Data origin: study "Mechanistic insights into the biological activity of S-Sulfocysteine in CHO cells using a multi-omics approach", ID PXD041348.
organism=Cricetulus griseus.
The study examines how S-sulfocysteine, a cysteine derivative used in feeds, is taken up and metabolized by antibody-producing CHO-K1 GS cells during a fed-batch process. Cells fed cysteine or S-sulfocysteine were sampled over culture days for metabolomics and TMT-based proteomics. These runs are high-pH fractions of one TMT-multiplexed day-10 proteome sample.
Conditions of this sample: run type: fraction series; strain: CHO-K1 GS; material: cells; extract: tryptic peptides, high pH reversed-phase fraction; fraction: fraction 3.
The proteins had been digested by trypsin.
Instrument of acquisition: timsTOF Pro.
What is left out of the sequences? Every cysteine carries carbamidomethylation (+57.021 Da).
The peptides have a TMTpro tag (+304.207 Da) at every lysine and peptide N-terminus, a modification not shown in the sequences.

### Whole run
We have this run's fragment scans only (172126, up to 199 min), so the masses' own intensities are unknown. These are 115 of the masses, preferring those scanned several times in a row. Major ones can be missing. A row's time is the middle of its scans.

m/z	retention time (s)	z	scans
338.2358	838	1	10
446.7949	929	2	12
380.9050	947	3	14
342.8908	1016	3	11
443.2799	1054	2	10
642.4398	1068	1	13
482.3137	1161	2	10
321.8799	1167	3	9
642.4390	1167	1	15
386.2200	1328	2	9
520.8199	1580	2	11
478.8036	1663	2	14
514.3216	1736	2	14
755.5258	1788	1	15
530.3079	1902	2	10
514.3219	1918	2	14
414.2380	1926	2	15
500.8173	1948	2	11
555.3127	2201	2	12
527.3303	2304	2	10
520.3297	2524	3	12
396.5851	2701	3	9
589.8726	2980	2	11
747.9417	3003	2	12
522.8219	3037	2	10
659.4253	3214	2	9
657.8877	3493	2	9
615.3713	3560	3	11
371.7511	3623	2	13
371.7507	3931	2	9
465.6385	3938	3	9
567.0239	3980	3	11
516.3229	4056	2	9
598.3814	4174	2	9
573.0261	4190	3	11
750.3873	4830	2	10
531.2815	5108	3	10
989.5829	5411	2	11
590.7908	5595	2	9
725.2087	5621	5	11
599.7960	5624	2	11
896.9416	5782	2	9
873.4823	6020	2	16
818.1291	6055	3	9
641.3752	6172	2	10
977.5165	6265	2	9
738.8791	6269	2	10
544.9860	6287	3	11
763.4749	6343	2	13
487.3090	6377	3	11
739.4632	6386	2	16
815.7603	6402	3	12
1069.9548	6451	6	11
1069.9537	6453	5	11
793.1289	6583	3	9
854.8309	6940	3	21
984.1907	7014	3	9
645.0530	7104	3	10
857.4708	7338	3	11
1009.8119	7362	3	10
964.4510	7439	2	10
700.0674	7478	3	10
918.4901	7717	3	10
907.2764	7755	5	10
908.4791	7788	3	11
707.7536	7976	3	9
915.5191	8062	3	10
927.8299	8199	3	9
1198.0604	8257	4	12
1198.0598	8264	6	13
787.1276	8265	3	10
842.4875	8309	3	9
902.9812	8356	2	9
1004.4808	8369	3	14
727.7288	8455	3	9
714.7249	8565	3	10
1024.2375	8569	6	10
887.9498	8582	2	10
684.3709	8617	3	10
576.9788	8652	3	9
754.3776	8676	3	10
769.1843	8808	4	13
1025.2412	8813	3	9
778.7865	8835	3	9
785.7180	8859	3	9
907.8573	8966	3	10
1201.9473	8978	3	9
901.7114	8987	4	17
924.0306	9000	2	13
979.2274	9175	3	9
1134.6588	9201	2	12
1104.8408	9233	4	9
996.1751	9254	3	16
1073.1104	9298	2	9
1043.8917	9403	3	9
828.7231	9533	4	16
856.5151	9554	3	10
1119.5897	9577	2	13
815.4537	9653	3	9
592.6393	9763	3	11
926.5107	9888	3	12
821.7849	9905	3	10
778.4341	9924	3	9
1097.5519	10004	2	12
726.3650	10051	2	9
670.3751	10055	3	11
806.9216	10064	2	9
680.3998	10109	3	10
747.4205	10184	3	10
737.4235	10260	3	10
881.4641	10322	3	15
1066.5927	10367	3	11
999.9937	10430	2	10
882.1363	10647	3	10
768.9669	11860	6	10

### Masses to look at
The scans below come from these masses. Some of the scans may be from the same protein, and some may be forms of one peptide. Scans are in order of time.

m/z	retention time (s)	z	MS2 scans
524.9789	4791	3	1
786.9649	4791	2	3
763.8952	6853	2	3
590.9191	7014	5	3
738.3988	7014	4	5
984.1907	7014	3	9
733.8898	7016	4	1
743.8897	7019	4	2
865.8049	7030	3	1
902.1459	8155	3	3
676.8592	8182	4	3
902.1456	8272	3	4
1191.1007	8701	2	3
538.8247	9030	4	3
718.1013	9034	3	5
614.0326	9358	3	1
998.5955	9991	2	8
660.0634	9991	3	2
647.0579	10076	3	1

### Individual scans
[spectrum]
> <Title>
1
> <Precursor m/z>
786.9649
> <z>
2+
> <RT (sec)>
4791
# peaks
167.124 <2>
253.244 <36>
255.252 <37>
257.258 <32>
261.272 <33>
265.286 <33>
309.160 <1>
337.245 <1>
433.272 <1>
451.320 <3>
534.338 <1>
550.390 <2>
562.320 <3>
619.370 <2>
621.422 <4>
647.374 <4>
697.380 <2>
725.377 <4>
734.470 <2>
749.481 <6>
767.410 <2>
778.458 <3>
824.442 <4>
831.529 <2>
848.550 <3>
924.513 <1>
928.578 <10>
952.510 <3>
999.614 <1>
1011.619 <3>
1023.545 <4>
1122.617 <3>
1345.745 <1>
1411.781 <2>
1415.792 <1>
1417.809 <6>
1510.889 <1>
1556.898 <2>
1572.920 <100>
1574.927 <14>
Assignment: QEYVQAVK
Match confidence: probable, 90%
Next best: nothing close
Source protein: Annexin (Anxa1, G3I5L3)
Peaks accounted for:
433.27  b1
451.32  y1
550.39  y2
562.32  b2
621.42  y3
697.38  a3
725.38  b3
749.48  y4
778.46  parent-NH3++
824.44  b4
831.53  y5-NH3
848.55  y5
924.51  a5
952.51  b5
1011.62  y6
1023.55  b6
1122.62  b7
1572.92  parent

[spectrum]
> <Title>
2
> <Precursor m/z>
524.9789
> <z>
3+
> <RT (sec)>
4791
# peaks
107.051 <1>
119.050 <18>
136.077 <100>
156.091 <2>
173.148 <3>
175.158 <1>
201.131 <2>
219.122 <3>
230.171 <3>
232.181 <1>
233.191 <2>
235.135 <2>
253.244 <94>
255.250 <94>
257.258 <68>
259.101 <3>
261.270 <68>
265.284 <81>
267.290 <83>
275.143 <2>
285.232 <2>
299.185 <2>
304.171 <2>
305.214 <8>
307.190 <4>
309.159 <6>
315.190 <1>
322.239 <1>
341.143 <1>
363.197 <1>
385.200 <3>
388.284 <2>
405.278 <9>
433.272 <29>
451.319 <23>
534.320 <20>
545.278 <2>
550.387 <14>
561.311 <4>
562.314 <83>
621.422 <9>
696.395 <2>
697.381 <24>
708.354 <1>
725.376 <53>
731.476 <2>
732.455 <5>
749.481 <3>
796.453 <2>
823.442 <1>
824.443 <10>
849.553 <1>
The same neutral mass as scan 1, in a different charge state and at about the same time. Shared peaks include scan 1's b1, b2, b3, b4, y1, y2, y3 and y4.
Assignment: QEYVQAVK
Match confidence: confident, 99%
Next best: nothing close
Source protein: Annexin (Anxa1, G3I5L3)
Peaks accounted for:
136.08  immonium Y
305.21  cleaved tag
405.28  a1
433.27  b1
451.32  y1
534.32  a2
550.39  y2
562.31  b2
621.42  y3
697.38  a3
708.35  b3-NH3
725.38  b3
731.48  y4-H2O
732.46  y4-NH3
749.48  y4
796.45  a4
824.44  b4

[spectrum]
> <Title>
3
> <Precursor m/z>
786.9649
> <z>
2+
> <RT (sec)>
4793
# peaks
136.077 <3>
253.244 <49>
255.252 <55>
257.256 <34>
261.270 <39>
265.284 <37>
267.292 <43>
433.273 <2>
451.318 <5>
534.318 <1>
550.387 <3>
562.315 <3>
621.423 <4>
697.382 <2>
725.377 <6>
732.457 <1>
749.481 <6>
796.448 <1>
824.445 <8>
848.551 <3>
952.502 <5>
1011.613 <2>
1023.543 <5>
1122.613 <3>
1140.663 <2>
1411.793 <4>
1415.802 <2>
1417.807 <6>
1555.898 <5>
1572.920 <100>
Same precursor as scan 1 and at about the same time. Recurring here: scan 1's b6, b7, y1, y2, y3, y4, y5 and y6.
Assignment: QEYVQAVK
Match confidence: probable, 90%
Next best: nothing close
Source protein: Annexin (Anxa1, G3I5L3)
Peaks accounted for:
136.08  immonium Y
433.27  b1
451.32  y1
534.32  a2
550.39  y2
562.32  b2
621.42  y3
697.38  a3
725.38  b3
732.46  y4-NH3
749.48  y4
796.45  a4
824.45  b4
848.55  y5
952.50  b5
1011.61  y6
1023.54  b6
1122.61  b7
1140.66  y7
1572.92  parent

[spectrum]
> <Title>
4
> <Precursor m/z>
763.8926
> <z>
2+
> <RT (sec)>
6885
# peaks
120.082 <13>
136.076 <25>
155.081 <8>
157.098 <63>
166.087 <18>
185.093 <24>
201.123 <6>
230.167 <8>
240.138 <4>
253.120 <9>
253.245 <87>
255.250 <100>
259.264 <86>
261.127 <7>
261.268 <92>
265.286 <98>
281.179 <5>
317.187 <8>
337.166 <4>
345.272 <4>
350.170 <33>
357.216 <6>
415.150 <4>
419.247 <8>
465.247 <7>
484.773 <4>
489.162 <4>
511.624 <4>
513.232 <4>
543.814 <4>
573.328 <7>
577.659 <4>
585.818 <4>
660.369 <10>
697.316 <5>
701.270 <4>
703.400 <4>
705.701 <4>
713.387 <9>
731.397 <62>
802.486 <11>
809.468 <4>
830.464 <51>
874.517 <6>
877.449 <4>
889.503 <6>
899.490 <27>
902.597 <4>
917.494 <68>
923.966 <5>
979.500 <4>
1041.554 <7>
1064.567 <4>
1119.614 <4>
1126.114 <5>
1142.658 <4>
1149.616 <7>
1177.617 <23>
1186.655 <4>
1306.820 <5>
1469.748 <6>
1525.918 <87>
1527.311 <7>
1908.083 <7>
Assignment: GGPGSAVSPYPSF
Match confidence: confident, 99%
Next best: nothing close
Source protein: Annexin (Anxa1, G3I5L3)
Peaks accounted for:
120.08  immonium F
136.08  immonium Y
166.09  y1
253.12  y2
350.17  y3
513.23  y4
573.33  b4
697.32  y6
703.40  a6
713.39  b6-H2O
731.40  b6
830.46  b7
889.50  a8
899.49  b8-H2O
917.49  b8
1149.62  a10
1177.62  b10

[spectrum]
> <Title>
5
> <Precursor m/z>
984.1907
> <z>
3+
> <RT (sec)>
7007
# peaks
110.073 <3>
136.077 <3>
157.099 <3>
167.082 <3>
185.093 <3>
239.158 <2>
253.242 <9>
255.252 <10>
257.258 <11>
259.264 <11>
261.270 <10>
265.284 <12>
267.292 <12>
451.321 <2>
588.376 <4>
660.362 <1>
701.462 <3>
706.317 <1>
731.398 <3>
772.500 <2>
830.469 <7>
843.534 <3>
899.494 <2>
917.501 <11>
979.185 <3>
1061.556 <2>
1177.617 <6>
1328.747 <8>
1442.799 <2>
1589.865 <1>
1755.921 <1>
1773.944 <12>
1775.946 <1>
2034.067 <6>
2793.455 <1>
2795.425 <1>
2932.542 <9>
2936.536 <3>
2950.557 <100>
Against scan 4, this peptide measures about 1423.78 Da heavier. Recurring here: scan 4's b6, b7, b8 and b10. Moved by the same mass: that scan's y1 to 1589.87 (y12 here), y3 to 1773.94 (y14 here).
Assignment: GGPGSAVSPYPSFNPSSDVAALHK
Match confidence: confident, 99%
Next best: nothing close
Source protein: Annexin (Anxa1, G3I5L3)
Peaks accounted for:
110.07  immonium H
136.08  immonium Y
451.32  y1
588.38  y2
660.36  b5
701.46  y3
706.32  internal PYPSFN
731.40  b6
772.50  y4
830.47  b7
843.53  y5
899.49  b8-H2O
917.50  b8
1177.62  b10
1328.75  y10
1442.80  y11
1589.87  y12
1755.92  y14-H2O
1773.94  y14
2034.07  y16
2950.56  parent

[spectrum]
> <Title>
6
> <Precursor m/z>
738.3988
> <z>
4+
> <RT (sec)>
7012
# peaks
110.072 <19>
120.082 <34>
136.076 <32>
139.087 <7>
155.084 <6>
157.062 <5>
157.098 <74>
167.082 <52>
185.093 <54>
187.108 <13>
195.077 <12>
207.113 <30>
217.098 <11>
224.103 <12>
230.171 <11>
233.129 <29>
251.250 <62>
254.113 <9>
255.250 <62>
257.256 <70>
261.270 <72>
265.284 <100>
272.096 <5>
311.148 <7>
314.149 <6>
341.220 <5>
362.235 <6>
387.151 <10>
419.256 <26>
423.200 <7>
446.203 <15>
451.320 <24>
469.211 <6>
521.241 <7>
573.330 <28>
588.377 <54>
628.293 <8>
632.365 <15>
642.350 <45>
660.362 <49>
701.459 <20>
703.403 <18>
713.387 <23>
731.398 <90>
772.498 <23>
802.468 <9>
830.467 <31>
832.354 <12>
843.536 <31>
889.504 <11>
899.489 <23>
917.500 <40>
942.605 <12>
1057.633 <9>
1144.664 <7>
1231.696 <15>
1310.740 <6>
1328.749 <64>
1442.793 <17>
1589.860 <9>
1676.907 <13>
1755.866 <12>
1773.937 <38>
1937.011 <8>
The same neutral mass as scan 5, in a different charge state and at about the same time. The peaks in common include that scan's y2, y3, y4, y5, y10, y11, y12 and y14.
Assignment: GGPGSAVSPYPSFNPSSDVAALHK
Match confidence: confident, 99%
Next best: nothing close
Source protein: Annexin (Anxa1, G3I5L3)
Peaks accounted for:
110.07  immonium H
120.08  immonium F
136.08  immonium Y
157.10  internal SP-CO
167.08  internal SP-H2O
185.09  internal SP
187.11  internal VS
362.24  b1
387.15  internal PSSD
419.26  b2
446.20  internal PSFN
451.32  y1
573.33  b4
588.38  y2
632.37  a5
642.35  b5-H2O
660.36  b5
701.46  y3
703.40  a6
713.39  b6-H2O
731.40  b6
772.50  y4
802.47  a7
830.47  b7
843.54  y5
889.50  a8
899.49  b8-H2O
917.50  b8
942.61  y6
1057.63  y7
1144.66  y8
1231.70  y9
1310.74  y10-H2O
1328.75  y10
1442.79  y11
1589.86  y12
1773.94  y14
1937.01  y15

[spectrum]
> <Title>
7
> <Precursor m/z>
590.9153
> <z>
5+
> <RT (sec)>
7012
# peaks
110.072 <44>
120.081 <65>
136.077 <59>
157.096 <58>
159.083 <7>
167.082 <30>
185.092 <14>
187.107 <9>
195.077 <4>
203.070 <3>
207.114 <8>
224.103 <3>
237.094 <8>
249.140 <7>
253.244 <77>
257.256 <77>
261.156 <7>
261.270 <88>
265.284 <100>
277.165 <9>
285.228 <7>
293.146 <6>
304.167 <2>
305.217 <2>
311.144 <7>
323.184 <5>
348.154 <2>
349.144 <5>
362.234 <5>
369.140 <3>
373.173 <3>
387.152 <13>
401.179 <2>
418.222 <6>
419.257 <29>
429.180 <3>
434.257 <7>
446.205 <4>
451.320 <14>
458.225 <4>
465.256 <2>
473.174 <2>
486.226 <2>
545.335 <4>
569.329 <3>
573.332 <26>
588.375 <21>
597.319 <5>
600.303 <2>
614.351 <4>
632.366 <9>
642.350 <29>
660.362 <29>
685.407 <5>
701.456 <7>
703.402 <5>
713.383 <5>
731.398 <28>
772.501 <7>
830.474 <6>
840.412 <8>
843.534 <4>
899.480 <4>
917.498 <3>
The same neutral mass as scan 5, at another charge and at about the same time. Shared peaks include that scan's b6, b7, b8, y1, y2, y3, y4 and y5.
Assignment: GGPGSAVSPYPSFNPSSDVAALHK
Match confidence: confident, 99%
Next best: nothing close
Source protein: Annexin (Anxa1, G3I5L3)
Peaks accounted for:
110.07  immonium H
120.08  immonium F
136.08  immonium Y
348.15  internal SPY
362.23  b1
373.17  internal SDVA
387.15  internal PSSD
419.26  b2
446.21  internal PSFN
451.32  y1
545.34  a4
573.33  b4
588.38  y2
632.37  a5
642.35  b5-H2O
660.36  b5
701.46  y3
703.40  a6
713.38  b6-H2O
731.40  b6
772.50  y4
830.47  b7
843.53  y5
899.48  b8-H2O
917.50  b8

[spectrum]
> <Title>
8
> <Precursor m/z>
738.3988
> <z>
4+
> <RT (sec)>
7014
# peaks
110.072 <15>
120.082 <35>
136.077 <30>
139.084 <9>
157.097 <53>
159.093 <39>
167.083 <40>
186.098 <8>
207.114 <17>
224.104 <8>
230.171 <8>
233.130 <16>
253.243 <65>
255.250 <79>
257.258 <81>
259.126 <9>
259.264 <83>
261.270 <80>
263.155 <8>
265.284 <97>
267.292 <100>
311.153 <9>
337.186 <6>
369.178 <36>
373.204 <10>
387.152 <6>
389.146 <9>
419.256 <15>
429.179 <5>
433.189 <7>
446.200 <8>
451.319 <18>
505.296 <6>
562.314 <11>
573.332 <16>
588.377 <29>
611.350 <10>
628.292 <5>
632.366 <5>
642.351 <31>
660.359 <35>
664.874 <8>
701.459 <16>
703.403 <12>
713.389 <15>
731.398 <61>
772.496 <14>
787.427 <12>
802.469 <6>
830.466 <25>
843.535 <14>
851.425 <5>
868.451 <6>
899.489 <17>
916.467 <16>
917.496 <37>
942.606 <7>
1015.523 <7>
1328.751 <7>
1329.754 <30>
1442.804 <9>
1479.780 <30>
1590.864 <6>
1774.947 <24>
The same precursor as scan 6 and at about the same time. Shared peaks include that scan's y1, y2, y3, y4, y5, y6, y10 and y11.
Assignment: GGPGSAVSPYPSFNPSSDVAALHK
Match confidence: confident, 99%
Next best: nothing close
Source protein: Annexin (Anxa1, G3I5L3)
Peaks accounted for:
110.07  immonium H
120.08  immonium F
136.08  immonium Y
387.15  internal PSSD
419.26  b2
446.20  internal PSFN
451.32  y1
573.33  b4
588.38  y2
632.37  a5
642.35  b5-H2O
660.36  b5
664.87  y10++
701.46  y3
703.40  a6
713.39  b6-H2O
731.40  b6
772.50  y4
802.47  a7
830.47  b7
843.54  y5
899.49  b8-H2O
917.50  b8
942.61  y6
1328.75  y10
1442.80  y11
Probably co-isolated: AEGPQEWVFQECK/3 at m/z 739.38, with b2 505.30, b3 562.31, y2 611.35, b5 787.43, y4 868.45, b6 916.47, y5 1015.52

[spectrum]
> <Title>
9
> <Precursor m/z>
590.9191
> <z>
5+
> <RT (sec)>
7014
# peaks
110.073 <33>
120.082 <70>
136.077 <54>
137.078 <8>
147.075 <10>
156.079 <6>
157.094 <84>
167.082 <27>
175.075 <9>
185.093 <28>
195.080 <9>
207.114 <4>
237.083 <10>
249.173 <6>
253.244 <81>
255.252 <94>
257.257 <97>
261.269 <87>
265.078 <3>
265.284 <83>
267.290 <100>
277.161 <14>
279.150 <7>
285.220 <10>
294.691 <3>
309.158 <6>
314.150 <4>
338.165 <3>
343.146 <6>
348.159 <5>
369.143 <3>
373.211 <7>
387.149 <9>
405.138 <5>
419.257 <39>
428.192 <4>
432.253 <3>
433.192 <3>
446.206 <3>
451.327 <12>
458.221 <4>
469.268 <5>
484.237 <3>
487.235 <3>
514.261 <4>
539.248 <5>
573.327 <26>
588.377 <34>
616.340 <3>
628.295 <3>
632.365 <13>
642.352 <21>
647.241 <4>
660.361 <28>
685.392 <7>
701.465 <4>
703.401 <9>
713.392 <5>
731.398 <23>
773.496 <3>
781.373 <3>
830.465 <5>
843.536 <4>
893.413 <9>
Same neutral mass as scan 6, at another charge and at about the same time. Shared peaks include scan 6's b4, b5, b6, b7, y1, y2, y3 and y5.
Assignment: GGPGSAVSPYPSFNPSSDVAALHK
Match confidence: probable, 90%
Next best: nothing close
Source protein: Annexin (Anxa1, G3I5L3)
Peaks accounted for:
110.07  immonium H
120.08  immonium F
136.08  immonium Y
294.69  y2++
387.15  internal PSSD
419.26  b2
451.33  y1
573.33  b4
588.38  y2
616.34  y9++
632.37  a5
642.35  b5-H2O
660.36  b5
701.47  y3
703.40  a6
713.39  b6-H2O
731.40  b6
830.47  b7
843.54  y5

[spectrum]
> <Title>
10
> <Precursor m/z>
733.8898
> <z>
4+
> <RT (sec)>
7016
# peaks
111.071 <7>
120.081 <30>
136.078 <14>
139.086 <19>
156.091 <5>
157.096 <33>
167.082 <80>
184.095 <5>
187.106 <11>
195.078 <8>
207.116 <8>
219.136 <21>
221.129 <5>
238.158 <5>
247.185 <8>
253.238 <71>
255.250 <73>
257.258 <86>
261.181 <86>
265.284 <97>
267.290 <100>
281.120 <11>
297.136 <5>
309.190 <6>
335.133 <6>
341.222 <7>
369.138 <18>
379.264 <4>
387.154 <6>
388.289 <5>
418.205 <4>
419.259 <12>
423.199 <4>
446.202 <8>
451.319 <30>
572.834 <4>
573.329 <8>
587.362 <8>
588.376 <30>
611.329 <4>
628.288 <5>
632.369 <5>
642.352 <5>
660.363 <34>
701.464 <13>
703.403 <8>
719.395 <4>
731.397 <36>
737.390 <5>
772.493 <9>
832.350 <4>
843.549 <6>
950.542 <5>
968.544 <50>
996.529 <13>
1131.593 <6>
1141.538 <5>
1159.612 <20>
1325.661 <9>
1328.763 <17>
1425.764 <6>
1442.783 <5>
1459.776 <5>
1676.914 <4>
Compared with scan 7, this peptide measures about 18.01 Da lighter. The peaks in common include scan 7's b4, b5, b6, y1, y2, y3, y4 and y5.
Assignment: GGPGSAVS[Dehydrated]PYPSFNPSSDVAALHK
Match confidence: likely, 70%
Next best: GGPGSAVSPYPS[Dehydrated]FNPSSDVAALHK (unlikely, 10%); something else (unlikely, 20%)
The fragments leave the site open.
Source protein: Annexin (Anxa1, G3I5L3)
Fragments explained for the leading candidate:
120.08  immonium F
136.08  immonium Y
419.26  b2
446.20  internal PSFN
451.32  y1
572.83  y8++
573.33  b4
588.38  y2
632.37  a5
642.35  b5-H2O
660.36  b5
701.46  y3
703.40  a6
731.40  b6
772.49  y4
843.55  y5
968.54  a9
996.53  b9
1159.61  b10
1325.66  b12-H2O
1328.76  y10
1425.76  y11-NH3
1442.78  y11
1676.91  y13

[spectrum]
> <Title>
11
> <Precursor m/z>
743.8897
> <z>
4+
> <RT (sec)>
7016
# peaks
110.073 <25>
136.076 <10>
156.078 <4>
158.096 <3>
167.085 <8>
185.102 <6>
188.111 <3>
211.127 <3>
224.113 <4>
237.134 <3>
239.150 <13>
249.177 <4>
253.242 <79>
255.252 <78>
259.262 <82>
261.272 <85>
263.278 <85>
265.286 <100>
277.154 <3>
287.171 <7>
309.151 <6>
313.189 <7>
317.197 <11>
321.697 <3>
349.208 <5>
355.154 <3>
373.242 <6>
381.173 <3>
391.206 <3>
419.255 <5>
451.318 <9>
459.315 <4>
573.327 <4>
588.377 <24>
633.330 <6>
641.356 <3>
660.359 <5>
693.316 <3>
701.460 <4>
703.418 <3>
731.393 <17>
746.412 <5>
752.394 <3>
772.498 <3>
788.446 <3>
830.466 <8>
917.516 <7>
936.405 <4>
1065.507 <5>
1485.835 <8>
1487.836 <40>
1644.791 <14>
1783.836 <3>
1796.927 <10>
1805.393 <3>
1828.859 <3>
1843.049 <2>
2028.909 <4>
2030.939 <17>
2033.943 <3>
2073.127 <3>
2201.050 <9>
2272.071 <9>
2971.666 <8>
Assignment: unassigned

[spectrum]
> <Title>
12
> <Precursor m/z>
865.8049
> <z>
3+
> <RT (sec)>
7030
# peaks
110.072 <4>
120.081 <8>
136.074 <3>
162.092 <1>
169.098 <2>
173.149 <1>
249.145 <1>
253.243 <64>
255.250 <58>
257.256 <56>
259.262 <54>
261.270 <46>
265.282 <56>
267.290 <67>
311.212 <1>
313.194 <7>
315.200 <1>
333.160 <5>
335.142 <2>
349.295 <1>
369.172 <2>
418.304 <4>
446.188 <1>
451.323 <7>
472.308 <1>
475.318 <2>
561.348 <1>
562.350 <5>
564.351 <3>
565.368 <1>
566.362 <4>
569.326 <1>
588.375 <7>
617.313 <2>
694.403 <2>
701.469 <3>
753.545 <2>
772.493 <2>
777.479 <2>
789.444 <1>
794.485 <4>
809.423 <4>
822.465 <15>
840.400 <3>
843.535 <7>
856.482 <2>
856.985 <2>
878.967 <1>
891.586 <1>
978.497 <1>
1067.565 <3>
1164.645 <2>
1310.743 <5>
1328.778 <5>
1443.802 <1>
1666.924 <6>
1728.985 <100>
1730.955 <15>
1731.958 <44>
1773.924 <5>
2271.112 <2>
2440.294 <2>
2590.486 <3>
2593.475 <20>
Against scan 7, this peptide measures about 355.15 Da lighter. Shared peaks include scan 7's y1, y2, y3, y4 and y5. Shifted by that mass: scan 7's b7 to 475.32 (b2 here), b8 to 562.35 (b3 here).
Assignment: AVSPYPSFNPSSDVAALHK
Match confidence: probable, 90%
Next best: nothing close
Source protein: Annexin (Anxa1, G3I5L3)
Peaks accounted for:
110.07  immonium H
120.08  immonium F
136.07  immonium Y
451.32  y1
475.32  b2
562.35  b3
588.38  y2
701.47  y3
772.49  y4
822.47  b5
843.54  y5
878.97  y14-NH3++
1310.74  y10-H2O
1773.92  y14

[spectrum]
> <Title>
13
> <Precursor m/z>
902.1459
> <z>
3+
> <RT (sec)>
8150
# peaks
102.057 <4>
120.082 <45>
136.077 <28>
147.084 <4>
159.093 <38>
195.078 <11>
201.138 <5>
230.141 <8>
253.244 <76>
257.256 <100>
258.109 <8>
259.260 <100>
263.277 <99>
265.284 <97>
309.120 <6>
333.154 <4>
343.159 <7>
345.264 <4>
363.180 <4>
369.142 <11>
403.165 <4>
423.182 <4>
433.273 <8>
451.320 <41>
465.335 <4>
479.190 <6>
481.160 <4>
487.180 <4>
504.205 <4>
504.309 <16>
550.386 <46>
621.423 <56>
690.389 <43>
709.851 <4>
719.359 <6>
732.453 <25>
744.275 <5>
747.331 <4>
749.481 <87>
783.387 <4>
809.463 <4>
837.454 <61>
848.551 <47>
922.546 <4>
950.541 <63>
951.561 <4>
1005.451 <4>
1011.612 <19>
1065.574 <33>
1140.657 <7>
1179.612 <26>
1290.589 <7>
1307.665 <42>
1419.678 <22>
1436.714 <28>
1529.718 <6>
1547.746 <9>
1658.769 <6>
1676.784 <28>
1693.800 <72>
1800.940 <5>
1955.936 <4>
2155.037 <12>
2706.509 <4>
Relative to scan 1, the neutral mass is about 1131.50 Da heavier. The peaks in common include scan 1's b1, y1, y2, y3, y4, y5 and y6. Moved by the same mass: that scan's b2 to 1693.80 (b11 here), b4 to 1955.94 (b13 here), b6 to 2155.04 (b15 here).
Assignment: QAWFIDNQEQEYVQAVK
Match confidence: confident, 99%
Next best: nothing close
Source protein: Annexin (Anxa1, G3I5L3)
Peaks accounted for:
120.08  immonium F
136.08  immonium Y
159.09  immonium W
258.11  internal QE
343.16  internal IDN
433.27  b1
451.32  y1
487.18  internal DNQE
504.31  b2
550.39  y2
621.42  y3
690.39  b3
732.45  y4-NH3
749.48  y4
809.46  a4
837.45  b4
848.55  y5
922.55  a5
950.54  b5
1011.61  y6
1065.57  b6
1140.66  y7
1179.61  b7
1307.67  b8
1419.68  b9-NH3
1436.71  b9
1547.75  b10-NH3
1676.78  b11-NH3
1693.80  b11
1955.94  b13
2155.04  b15

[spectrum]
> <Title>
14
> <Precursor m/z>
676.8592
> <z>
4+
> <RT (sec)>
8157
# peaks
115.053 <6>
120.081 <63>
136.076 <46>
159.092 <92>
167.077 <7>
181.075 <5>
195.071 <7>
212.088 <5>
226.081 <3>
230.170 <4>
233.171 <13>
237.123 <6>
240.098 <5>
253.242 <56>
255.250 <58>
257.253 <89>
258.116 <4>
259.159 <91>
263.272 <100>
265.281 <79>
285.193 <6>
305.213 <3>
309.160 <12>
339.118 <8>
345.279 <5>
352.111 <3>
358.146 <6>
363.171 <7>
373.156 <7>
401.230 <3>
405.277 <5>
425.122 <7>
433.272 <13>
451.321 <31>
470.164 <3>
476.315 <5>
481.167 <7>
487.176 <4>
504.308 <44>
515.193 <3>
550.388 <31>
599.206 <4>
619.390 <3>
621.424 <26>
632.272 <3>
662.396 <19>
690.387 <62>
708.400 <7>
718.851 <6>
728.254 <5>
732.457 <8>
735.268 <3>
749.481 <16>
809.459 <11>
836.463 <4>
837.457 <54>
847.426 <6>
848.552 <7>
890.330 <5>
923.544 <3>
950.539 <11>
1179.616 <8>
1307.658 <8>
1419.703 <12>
Same neutral mass as scan 13, at another charge and at about the same time. The peaks in common include that scan's b5, b7, b8, y1, y2, y3, y4 and y5.
Assignment: QAWFIDNQEQEYVQAVK
Match confidence: confident, 99%
Next best: nothing close
Source protein: Annexin (Anxa1, G3I5L3)
Peaks accounted for:
120.08  immonium F
136.08  immonium Y
159.09  immonium W
305.21  cleaved tag
405.28  a1
433.27  b1
451.32  y1
476.32  a2
487.18  internal DNQE
504.31  b2
550.39  y2
621.42  y3
662.40  a3
690.39  b3
732.46  y4-NH3
749.48  y4
809.46  a4
837.46  b4
848.55  y5
950.54  b5
1179.62  b7
1307.66  b8

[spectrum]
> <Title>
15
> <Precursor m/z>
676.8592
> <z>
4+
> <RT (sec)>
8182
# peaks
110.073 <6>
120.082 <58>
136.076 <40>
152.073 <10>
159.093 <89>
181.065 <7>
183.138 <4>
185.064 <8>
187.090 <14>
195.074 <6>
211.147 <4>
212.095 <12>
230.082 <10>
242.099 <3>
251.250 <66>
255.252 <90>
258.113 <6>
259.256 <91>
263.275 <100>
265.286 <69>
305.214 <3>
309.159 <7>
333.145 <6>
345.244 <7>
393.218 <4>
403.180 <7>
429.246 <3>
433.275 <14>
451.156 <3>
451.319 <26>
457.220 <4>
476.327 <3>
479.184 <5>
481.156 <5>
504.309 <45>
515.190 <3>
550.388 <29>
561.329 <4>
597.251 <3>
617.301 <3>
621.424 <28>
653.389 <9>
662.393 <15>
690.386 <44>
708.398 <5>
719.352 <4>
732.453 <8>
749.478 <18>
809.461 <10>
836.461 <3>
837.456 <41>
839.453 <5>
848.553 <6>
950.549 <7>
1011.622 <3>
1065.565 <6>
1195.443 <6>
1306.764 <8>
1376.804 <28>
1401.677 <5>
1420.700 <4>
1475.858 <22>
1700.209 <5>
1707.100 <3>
Same precursor as scan 14 and at about the same time. Shared peaks include that scan's b3, b4, b5, y1, y2, y3, y4 and y5.
Assignment: QAWFIDNQEQEYVQAVK
Match confidence: confident, 99%
Next best: nothing close
Source protein: Annexin (Anxa1, G3I5L3)
Peaks accounted for:
120.08  immonium F
136.08  immonium Y
159.09  immonium W
305.21  cleaved tag
433.28  b1
451.32  y1
504.31  b2
550.39  y2
621.42  y3
662.39  a3
690.39  b3
732.45  y4-NH3
749.48  y4
809.46  a4
837.46  b4
848.55  y5
950.55  b5
1011.62  y6
1065.57  b6

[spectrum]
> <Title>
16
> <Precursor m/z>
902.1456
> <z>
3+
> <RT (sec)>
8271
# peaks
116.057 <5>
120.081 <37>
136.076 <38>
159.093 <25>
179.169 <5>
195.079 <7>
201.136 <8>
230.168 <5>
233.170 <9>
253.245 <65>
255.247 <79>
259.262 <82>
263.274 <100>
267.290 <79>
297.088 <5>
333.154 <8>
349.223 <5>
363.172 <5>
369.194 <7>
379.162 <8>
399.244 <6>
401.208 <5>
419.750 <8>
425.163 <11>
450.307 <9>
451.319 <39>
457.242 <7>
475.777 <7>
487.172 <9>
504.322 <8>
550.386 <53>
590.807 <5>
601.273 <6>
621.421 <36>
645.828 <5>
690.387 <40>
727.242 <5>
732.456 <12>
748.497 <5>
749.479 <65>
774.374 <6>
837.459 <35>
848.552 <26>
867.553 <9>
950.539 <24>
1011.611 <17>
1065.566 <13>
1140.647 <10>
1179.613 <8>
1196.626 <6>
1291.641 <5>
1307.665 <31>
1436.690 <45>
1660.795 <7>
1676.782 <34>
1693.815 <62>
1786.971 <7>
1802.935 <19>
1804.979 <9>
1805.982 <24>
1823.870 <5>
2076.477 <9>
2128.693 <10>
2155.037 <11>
The same precursor as scan 13, but 2 min later. The peaks in common include that scan's b15, y1, y2, y3, y4, y5, y6 and y7.
Assignment: QAWFIDNQEQEYVQAVK
Match confidence: confident, 99%
Next best: nothing close
Source protein: Annexin (Anxa1, G3I5L3)
Peaks accounted for:
120.08  immonium F
136.08  immonium Y
159.09  immonium W
451.32  y1
550.39  y2
621.42  y3
690.39  b3
732.46  y4-NH3
749.48  y4
837.46  b4
848.55  y5
950.54  b5
1011.61  y6
1065.57  b6
1140.65  y7
1179.61  b7
1307.67  b8
1436.69  b9
1676.78  b11-NH3
1693.82  b11
2155.04  b15

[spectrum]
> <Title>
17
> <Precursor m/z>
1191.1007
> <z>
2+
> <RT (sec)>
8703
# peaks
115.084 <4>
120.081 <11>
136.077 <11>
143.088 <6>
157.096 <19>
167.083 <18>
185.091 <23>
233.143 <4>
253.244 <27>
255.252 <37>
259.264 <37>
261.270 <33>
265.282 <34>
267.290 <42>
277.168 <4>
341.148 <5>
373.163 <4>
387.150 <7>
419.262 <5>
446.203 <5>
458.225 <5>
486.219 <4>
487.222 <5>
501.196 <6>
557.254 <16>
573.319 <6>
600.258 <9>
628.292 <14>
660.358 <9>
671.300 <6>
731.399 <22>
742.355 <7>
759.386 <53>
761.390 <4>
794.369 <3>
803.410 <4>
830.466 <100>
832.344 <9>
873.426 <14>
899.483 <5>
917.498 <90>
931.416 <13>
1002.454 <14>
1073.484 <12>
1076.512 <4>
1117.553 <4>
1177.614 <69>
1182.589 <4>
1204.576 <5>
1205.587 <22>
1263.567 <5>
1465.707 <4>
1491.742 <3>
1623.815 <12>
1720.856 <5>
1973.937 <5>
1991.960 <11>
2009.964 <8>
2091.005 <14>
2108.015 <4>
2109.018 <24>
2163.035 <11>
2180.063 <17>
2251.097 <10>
Relative to scan 7, the neutral mass is about 569.35 Da lighter. Recurring here: scan 7's b5, b6, b7 and b8.
Assignment: GGPGSAVSPYPSFNPSSDVAAL
Match confidence: probable, 90%
Next best: nothing close
Source protein: Annexin (Anxa1, G3I5L3)
Peaks accounted for:
120.08  immonium F
136.08  immonium Y
157.10  internal SP-CO
185.09  internal SP
387.15  internal PSSD
446.20  internal PSFN
486.22  internal PSSDV
557.25  internal PSSDVA
660.36  b5
731.40  b6
759.39  y8
830.47  b7
873.43  y9
899.48  b8-H2O
917.50  b8
1177.61  b10
1182.59  parent-NH3++
1204.58  y12
2091.01  b19-NH3
2108.02  b19

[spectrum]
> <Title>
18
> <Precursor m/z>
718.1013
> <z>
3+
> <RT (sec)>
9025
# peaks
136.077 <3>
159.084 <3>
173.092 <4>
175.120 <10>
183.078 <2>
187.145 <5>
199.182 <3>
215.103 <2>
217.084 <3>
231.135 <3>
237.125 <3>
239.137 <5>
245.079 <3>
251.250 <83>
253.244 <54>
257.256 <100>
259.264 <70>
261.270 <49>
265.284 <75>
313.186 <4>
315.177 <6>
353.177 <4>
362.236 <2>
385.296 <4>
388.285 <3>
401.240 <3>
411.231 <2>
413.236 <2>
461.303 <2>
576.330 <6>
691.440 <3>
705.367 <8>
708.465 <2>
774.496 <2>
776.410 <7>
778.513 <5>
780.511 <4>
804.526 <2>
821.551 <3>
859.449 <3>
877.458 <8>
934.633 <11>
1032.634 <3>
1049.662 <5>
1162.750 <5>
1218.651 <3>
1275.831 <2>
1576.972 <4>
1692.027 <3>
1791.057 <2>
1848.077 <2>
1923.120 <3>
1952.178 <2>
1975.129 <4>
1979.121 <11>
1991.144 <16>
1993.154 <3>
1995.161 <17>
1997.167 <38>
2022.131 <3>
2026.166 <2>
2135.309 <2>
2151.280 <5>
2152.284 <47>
Assignment: GVDEATIIDILTKR
Match confidence: probable, 90%
Next best: nothing close
Source protein: Annexin (Anxa1, G3I5L3)
Peaks accounted for:
175.12  y1
362.24  b1
461.30  b2
576.33  b3
691.44  y3-NH3
705.37  b4
708.47  y3
776.41  b5
804.53  y4-NH3
821.55  y4
859.45  b6-H2O
877.46  b6
934.63  y5
1032.63  y6-NH3
1049.66  y6
1162.75  y7
1218.65  b9
1275.83  y8
1576.97  y11
1791.06  y13
2152.28  parent

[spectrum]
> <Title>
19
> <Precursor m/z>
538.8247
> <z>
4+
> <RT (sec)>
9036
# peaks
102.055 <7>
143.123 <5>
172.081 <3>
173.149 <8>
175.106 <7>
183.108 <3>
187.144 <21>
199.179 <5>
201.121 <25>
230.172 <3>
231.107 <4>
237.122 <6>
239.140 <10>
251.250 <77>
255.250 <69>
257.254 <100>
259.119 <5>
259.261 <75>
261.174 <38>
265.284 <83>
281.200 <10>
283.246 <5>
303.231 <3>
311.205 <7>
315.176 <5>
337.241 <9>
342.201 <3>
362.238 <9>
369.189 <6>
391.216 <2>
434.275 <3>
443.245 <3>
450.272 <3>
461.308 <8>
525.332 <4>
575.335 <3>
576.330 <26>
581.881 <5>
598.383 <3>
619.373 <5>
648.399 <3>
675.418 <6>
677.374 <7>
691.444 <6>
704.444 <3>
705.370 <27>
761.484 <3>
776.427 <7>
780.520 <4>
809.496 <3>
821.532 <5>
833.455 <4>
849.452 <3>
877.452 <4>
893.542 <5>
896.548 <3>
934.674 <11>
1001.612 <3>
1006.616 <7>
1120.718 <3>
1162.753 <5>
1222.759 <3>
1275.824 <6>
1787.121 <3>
The same neutral mass as scan 18, in a different charge state and at about the same time. Shared peaks include that scan's b1, b2, b3, b4, b6, y7 and y8.
Assignment: GVDEATIIDILTKR
Match confidence: probable, 90%
Next best: nothing close
Source protein: Annexin (Anxa1, G3I5L3)
Peaks accounted for:
102.06  immonium E
362.24  b1
461.31  b2
525.33  y6++
576.33  b3
581.88  y7++
677.37  a4
691.44  y3-NH3
705.37  b4
877.45  b6
1162.75  y7
1275.82  y8

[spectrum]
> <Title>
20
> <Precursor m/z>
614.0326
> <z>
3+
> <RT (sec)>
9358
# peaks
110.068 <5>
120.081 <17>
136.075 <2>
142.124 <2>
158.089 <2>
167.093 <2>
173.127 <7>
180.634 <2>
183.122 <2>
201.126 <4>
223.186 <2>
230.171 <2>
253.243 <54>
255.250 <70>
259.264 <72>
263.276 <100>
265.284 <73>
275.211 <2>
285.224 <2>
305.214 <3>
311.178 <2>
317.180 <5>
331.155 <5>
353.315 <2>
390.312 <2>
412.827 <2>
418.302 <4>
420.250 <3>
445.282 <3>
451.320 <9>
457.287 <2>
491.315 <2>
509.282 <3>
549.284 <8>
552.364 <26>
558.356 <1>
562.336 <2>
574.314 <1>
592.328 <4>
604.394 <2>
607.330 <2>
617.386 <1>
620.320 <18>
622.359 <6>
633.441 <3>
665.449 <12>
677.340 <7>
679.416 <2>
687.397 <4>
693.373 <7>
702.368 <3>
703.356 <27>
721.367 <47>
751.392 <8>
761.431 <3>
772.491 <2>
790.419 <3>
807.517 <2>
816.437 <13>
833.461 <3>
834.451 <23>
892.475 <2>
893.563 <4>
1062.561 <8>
Assignment: DEATIIDILTK
Match confidence: confident, 99%
Next best: nothing close
Source protein: Annexin (Anxa1, G3I5L3)
Peaks accounted for:
305.21  cleaved tag
451.32  y1
549.28  b2
552.36  y2
592.33  a3
620.32  b3
665.45  y3
693.37  a4
703.36  b4-H2O
721.37  b4
816.44  b5-H2O
834.45  b5
893.56  y5
1062.56  b7

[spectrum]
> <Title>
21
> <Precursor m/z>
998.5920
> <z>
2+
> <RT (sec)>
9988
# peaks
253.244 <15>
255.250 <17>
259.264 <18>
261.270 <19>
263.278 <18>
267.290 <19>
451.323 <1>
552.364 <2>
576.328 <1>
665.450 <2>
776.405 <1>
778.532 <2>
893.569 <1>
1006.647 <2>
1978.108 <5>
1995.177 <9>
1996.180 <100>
Against scan 20, this peptide measures about 156.09 Da heavier. Shared peaks include that scan's y1, y2, y3 and y5. Shifted by that mass: scan 20's b3 to 776.41 (b5 here).
Assignment: GVDEATIIDILTK
Match confidence: probable, 90%
Next best: nothing close
Source protein: Annexin (Anxa1, G3I5L3)
Peaks accounted for:
451.32  y1
552.36  y2
576.33  b3
665.45  y3
776.41  b5
778.53  y4
893.57  y5
1006.65  y6
1996.18  parent

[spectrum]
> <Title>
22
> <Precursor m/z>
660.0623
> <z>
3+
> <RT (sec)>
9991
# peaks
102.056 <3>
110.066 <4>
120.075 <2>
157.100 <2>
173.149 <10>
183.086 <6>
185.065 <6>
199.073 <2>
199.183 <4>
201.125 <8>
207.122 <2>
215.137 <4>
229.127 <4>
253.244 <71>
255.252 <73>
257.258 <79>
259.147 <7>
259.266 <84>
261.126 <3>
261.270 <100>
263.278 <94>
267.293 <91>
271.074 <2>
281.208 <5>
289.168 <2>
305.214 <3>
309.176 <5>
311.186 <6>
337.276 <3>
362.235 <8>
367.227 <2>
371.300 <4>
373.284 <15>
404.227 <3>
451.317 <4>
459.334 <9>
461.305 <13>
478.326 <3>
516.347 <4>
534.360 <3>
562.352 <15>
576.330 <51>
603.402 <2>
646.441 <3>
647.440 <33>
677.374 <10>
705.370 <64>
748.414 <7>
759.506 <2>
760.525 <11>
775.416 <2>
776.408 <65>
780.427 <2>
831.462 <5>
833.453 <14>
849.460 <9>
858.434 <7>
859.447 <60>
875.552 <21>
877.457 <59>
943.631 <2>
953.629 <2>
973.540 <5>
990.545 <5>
Against scan 21, this peptide measures about 18.00 Da lighter. Shared peaks include scan 21's b3, b5 and y1. Shifted by that mass: scan 21's y2 to 534.36, y3 to 647.44, y4 to 760.53, y5 to 875.55.
Assignment: GVDEATIIDILT[Dehydrated]K
Match confidence: probable, 90%
Next best: nothing close
Source protein: Annexin (Anxa1, G3I5L3)
Peaks accounted for:
102.06  immonium E
305.21  cleaved tag
362.24  b1
451.32  y1
461.31  b2
516.35  y2-H2O
534.36  y2
576.33  b3
647.44  y3
677.37  a4
705.37  b4
748.41  a5
760.53  y4
776.41  b5
849.46  a6
859.45  b6-H2O
875.55  y5
877.46  b6
990.55  b7

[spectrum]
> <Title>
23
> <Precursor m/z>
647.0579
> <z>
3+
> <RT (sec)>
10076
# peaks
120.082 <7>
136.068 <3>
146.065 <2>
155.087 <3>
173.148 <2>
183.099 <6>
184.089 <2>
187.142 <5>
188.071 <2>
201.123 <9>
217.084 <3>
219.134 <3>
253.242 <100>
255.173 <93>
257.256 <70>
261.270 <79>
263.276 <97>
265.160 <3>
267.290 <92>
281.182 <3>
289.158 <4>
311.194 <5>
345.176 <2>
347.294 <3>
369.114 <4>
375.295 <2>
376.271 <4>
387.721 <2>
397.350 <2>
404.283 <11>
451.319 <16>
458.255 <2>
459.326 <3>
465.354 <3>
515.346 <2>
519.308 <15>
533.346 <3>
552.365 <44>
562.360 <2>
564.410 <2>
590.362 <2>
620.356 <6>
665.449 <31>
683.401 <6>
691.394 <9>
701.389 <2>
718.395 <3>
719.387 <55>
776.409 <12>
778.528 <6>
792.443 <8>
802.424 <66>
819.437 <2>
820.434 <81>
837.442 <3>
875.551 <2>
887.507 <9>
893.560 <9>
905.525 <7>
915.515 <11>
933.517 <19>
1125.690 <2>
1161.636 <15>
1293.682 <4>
Relative to scan 21, the neutral mass is about 57.02 Da lighter. Shared peaks include scan 21's y1, y2, y3, y4 and y5. Moved by the same mass: scan 21's b3 to 519.31 (b2 here), b5 to 719.39 (b4 here).
Assignment: VDEATIIDILTK
Match confidence: confident, 99%
Next best: nothing close
Source protein: Annexin (Anxa1, G3I5L3)
Peaks accounted for:
404.28  b1
451.32  y1
519.31  b2
552.37  y2
620.36  a3
665.45  y3
691.39  a4
719.39  b4
778.53  y4
792.44  a5
802.42  b5-H2O
820.43  b5
875.55  y5-H2O
893.56  y5
905.53  a6
915.52  b6-H2O
933.52  b6
1161.64  b8

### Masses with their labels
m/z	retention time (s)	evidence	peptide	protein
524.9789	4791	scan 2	QEYVQAVK	Anxa1
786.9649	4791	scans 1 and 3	QEYVQAVK	Anxa1
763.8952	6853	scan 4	GGPGSAVSPYPSF	Anxa1
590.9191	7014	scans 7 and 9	GGPGSAVSPYPSFNPSSDVAALHK	Anxa1
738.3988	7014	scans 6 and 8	GGPGSAVSPYPSFNPSSDVAALHK	Anxa1
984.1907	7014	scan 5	GGPGSAVSPYPSFNPSSDVAALHK	Anxa1
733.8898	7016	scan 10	GGPGSAVS[Dehydrated]PYPSFNPSSDVAALHK (site uncertain)	Anxa1
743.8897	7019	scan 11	unknown	-
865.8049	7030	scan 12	AVSPYPSFNPSSDVAALHK	Anxa1
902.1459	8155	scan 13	QAWFIDNQEQEYVQAVK	Anxa1
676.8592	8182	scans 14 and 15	QAWFIDNQEQEYVQAVK	Anxa1
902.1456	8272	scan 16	QAWFIDNQEQEYVQAVK	Anxa1
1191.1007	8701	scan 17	GGPGSAVSPYPSFNPSSDVAAL	Anxa1
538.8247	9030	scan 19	GVDEATIIDILTKR	Anxa1
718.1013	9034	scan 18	GVDEATIIDILTKR	Anxa1
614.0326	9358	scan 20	DEATIIDILTK	Anxa1
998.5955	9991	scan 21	GVDEATIIDILTK	Anxa1
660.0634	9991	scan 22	GVDEATIIDILT[Dehydrated]K	Anxa1
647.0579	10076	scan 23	VDEATIIDILTK	Anxa1

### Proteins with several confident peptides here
- Scans 1, 2, 3, 4, 5, 6, 7, 8, 9, 10, 12, 13, 14, 15, 16, 17, 18, 19, 20, 21, 22 and 23: 10 peptides of Annexin (Anxa1, G3I5L3). These scans cover residues 10-26, 30-53 and 59-72 of its 346 residues.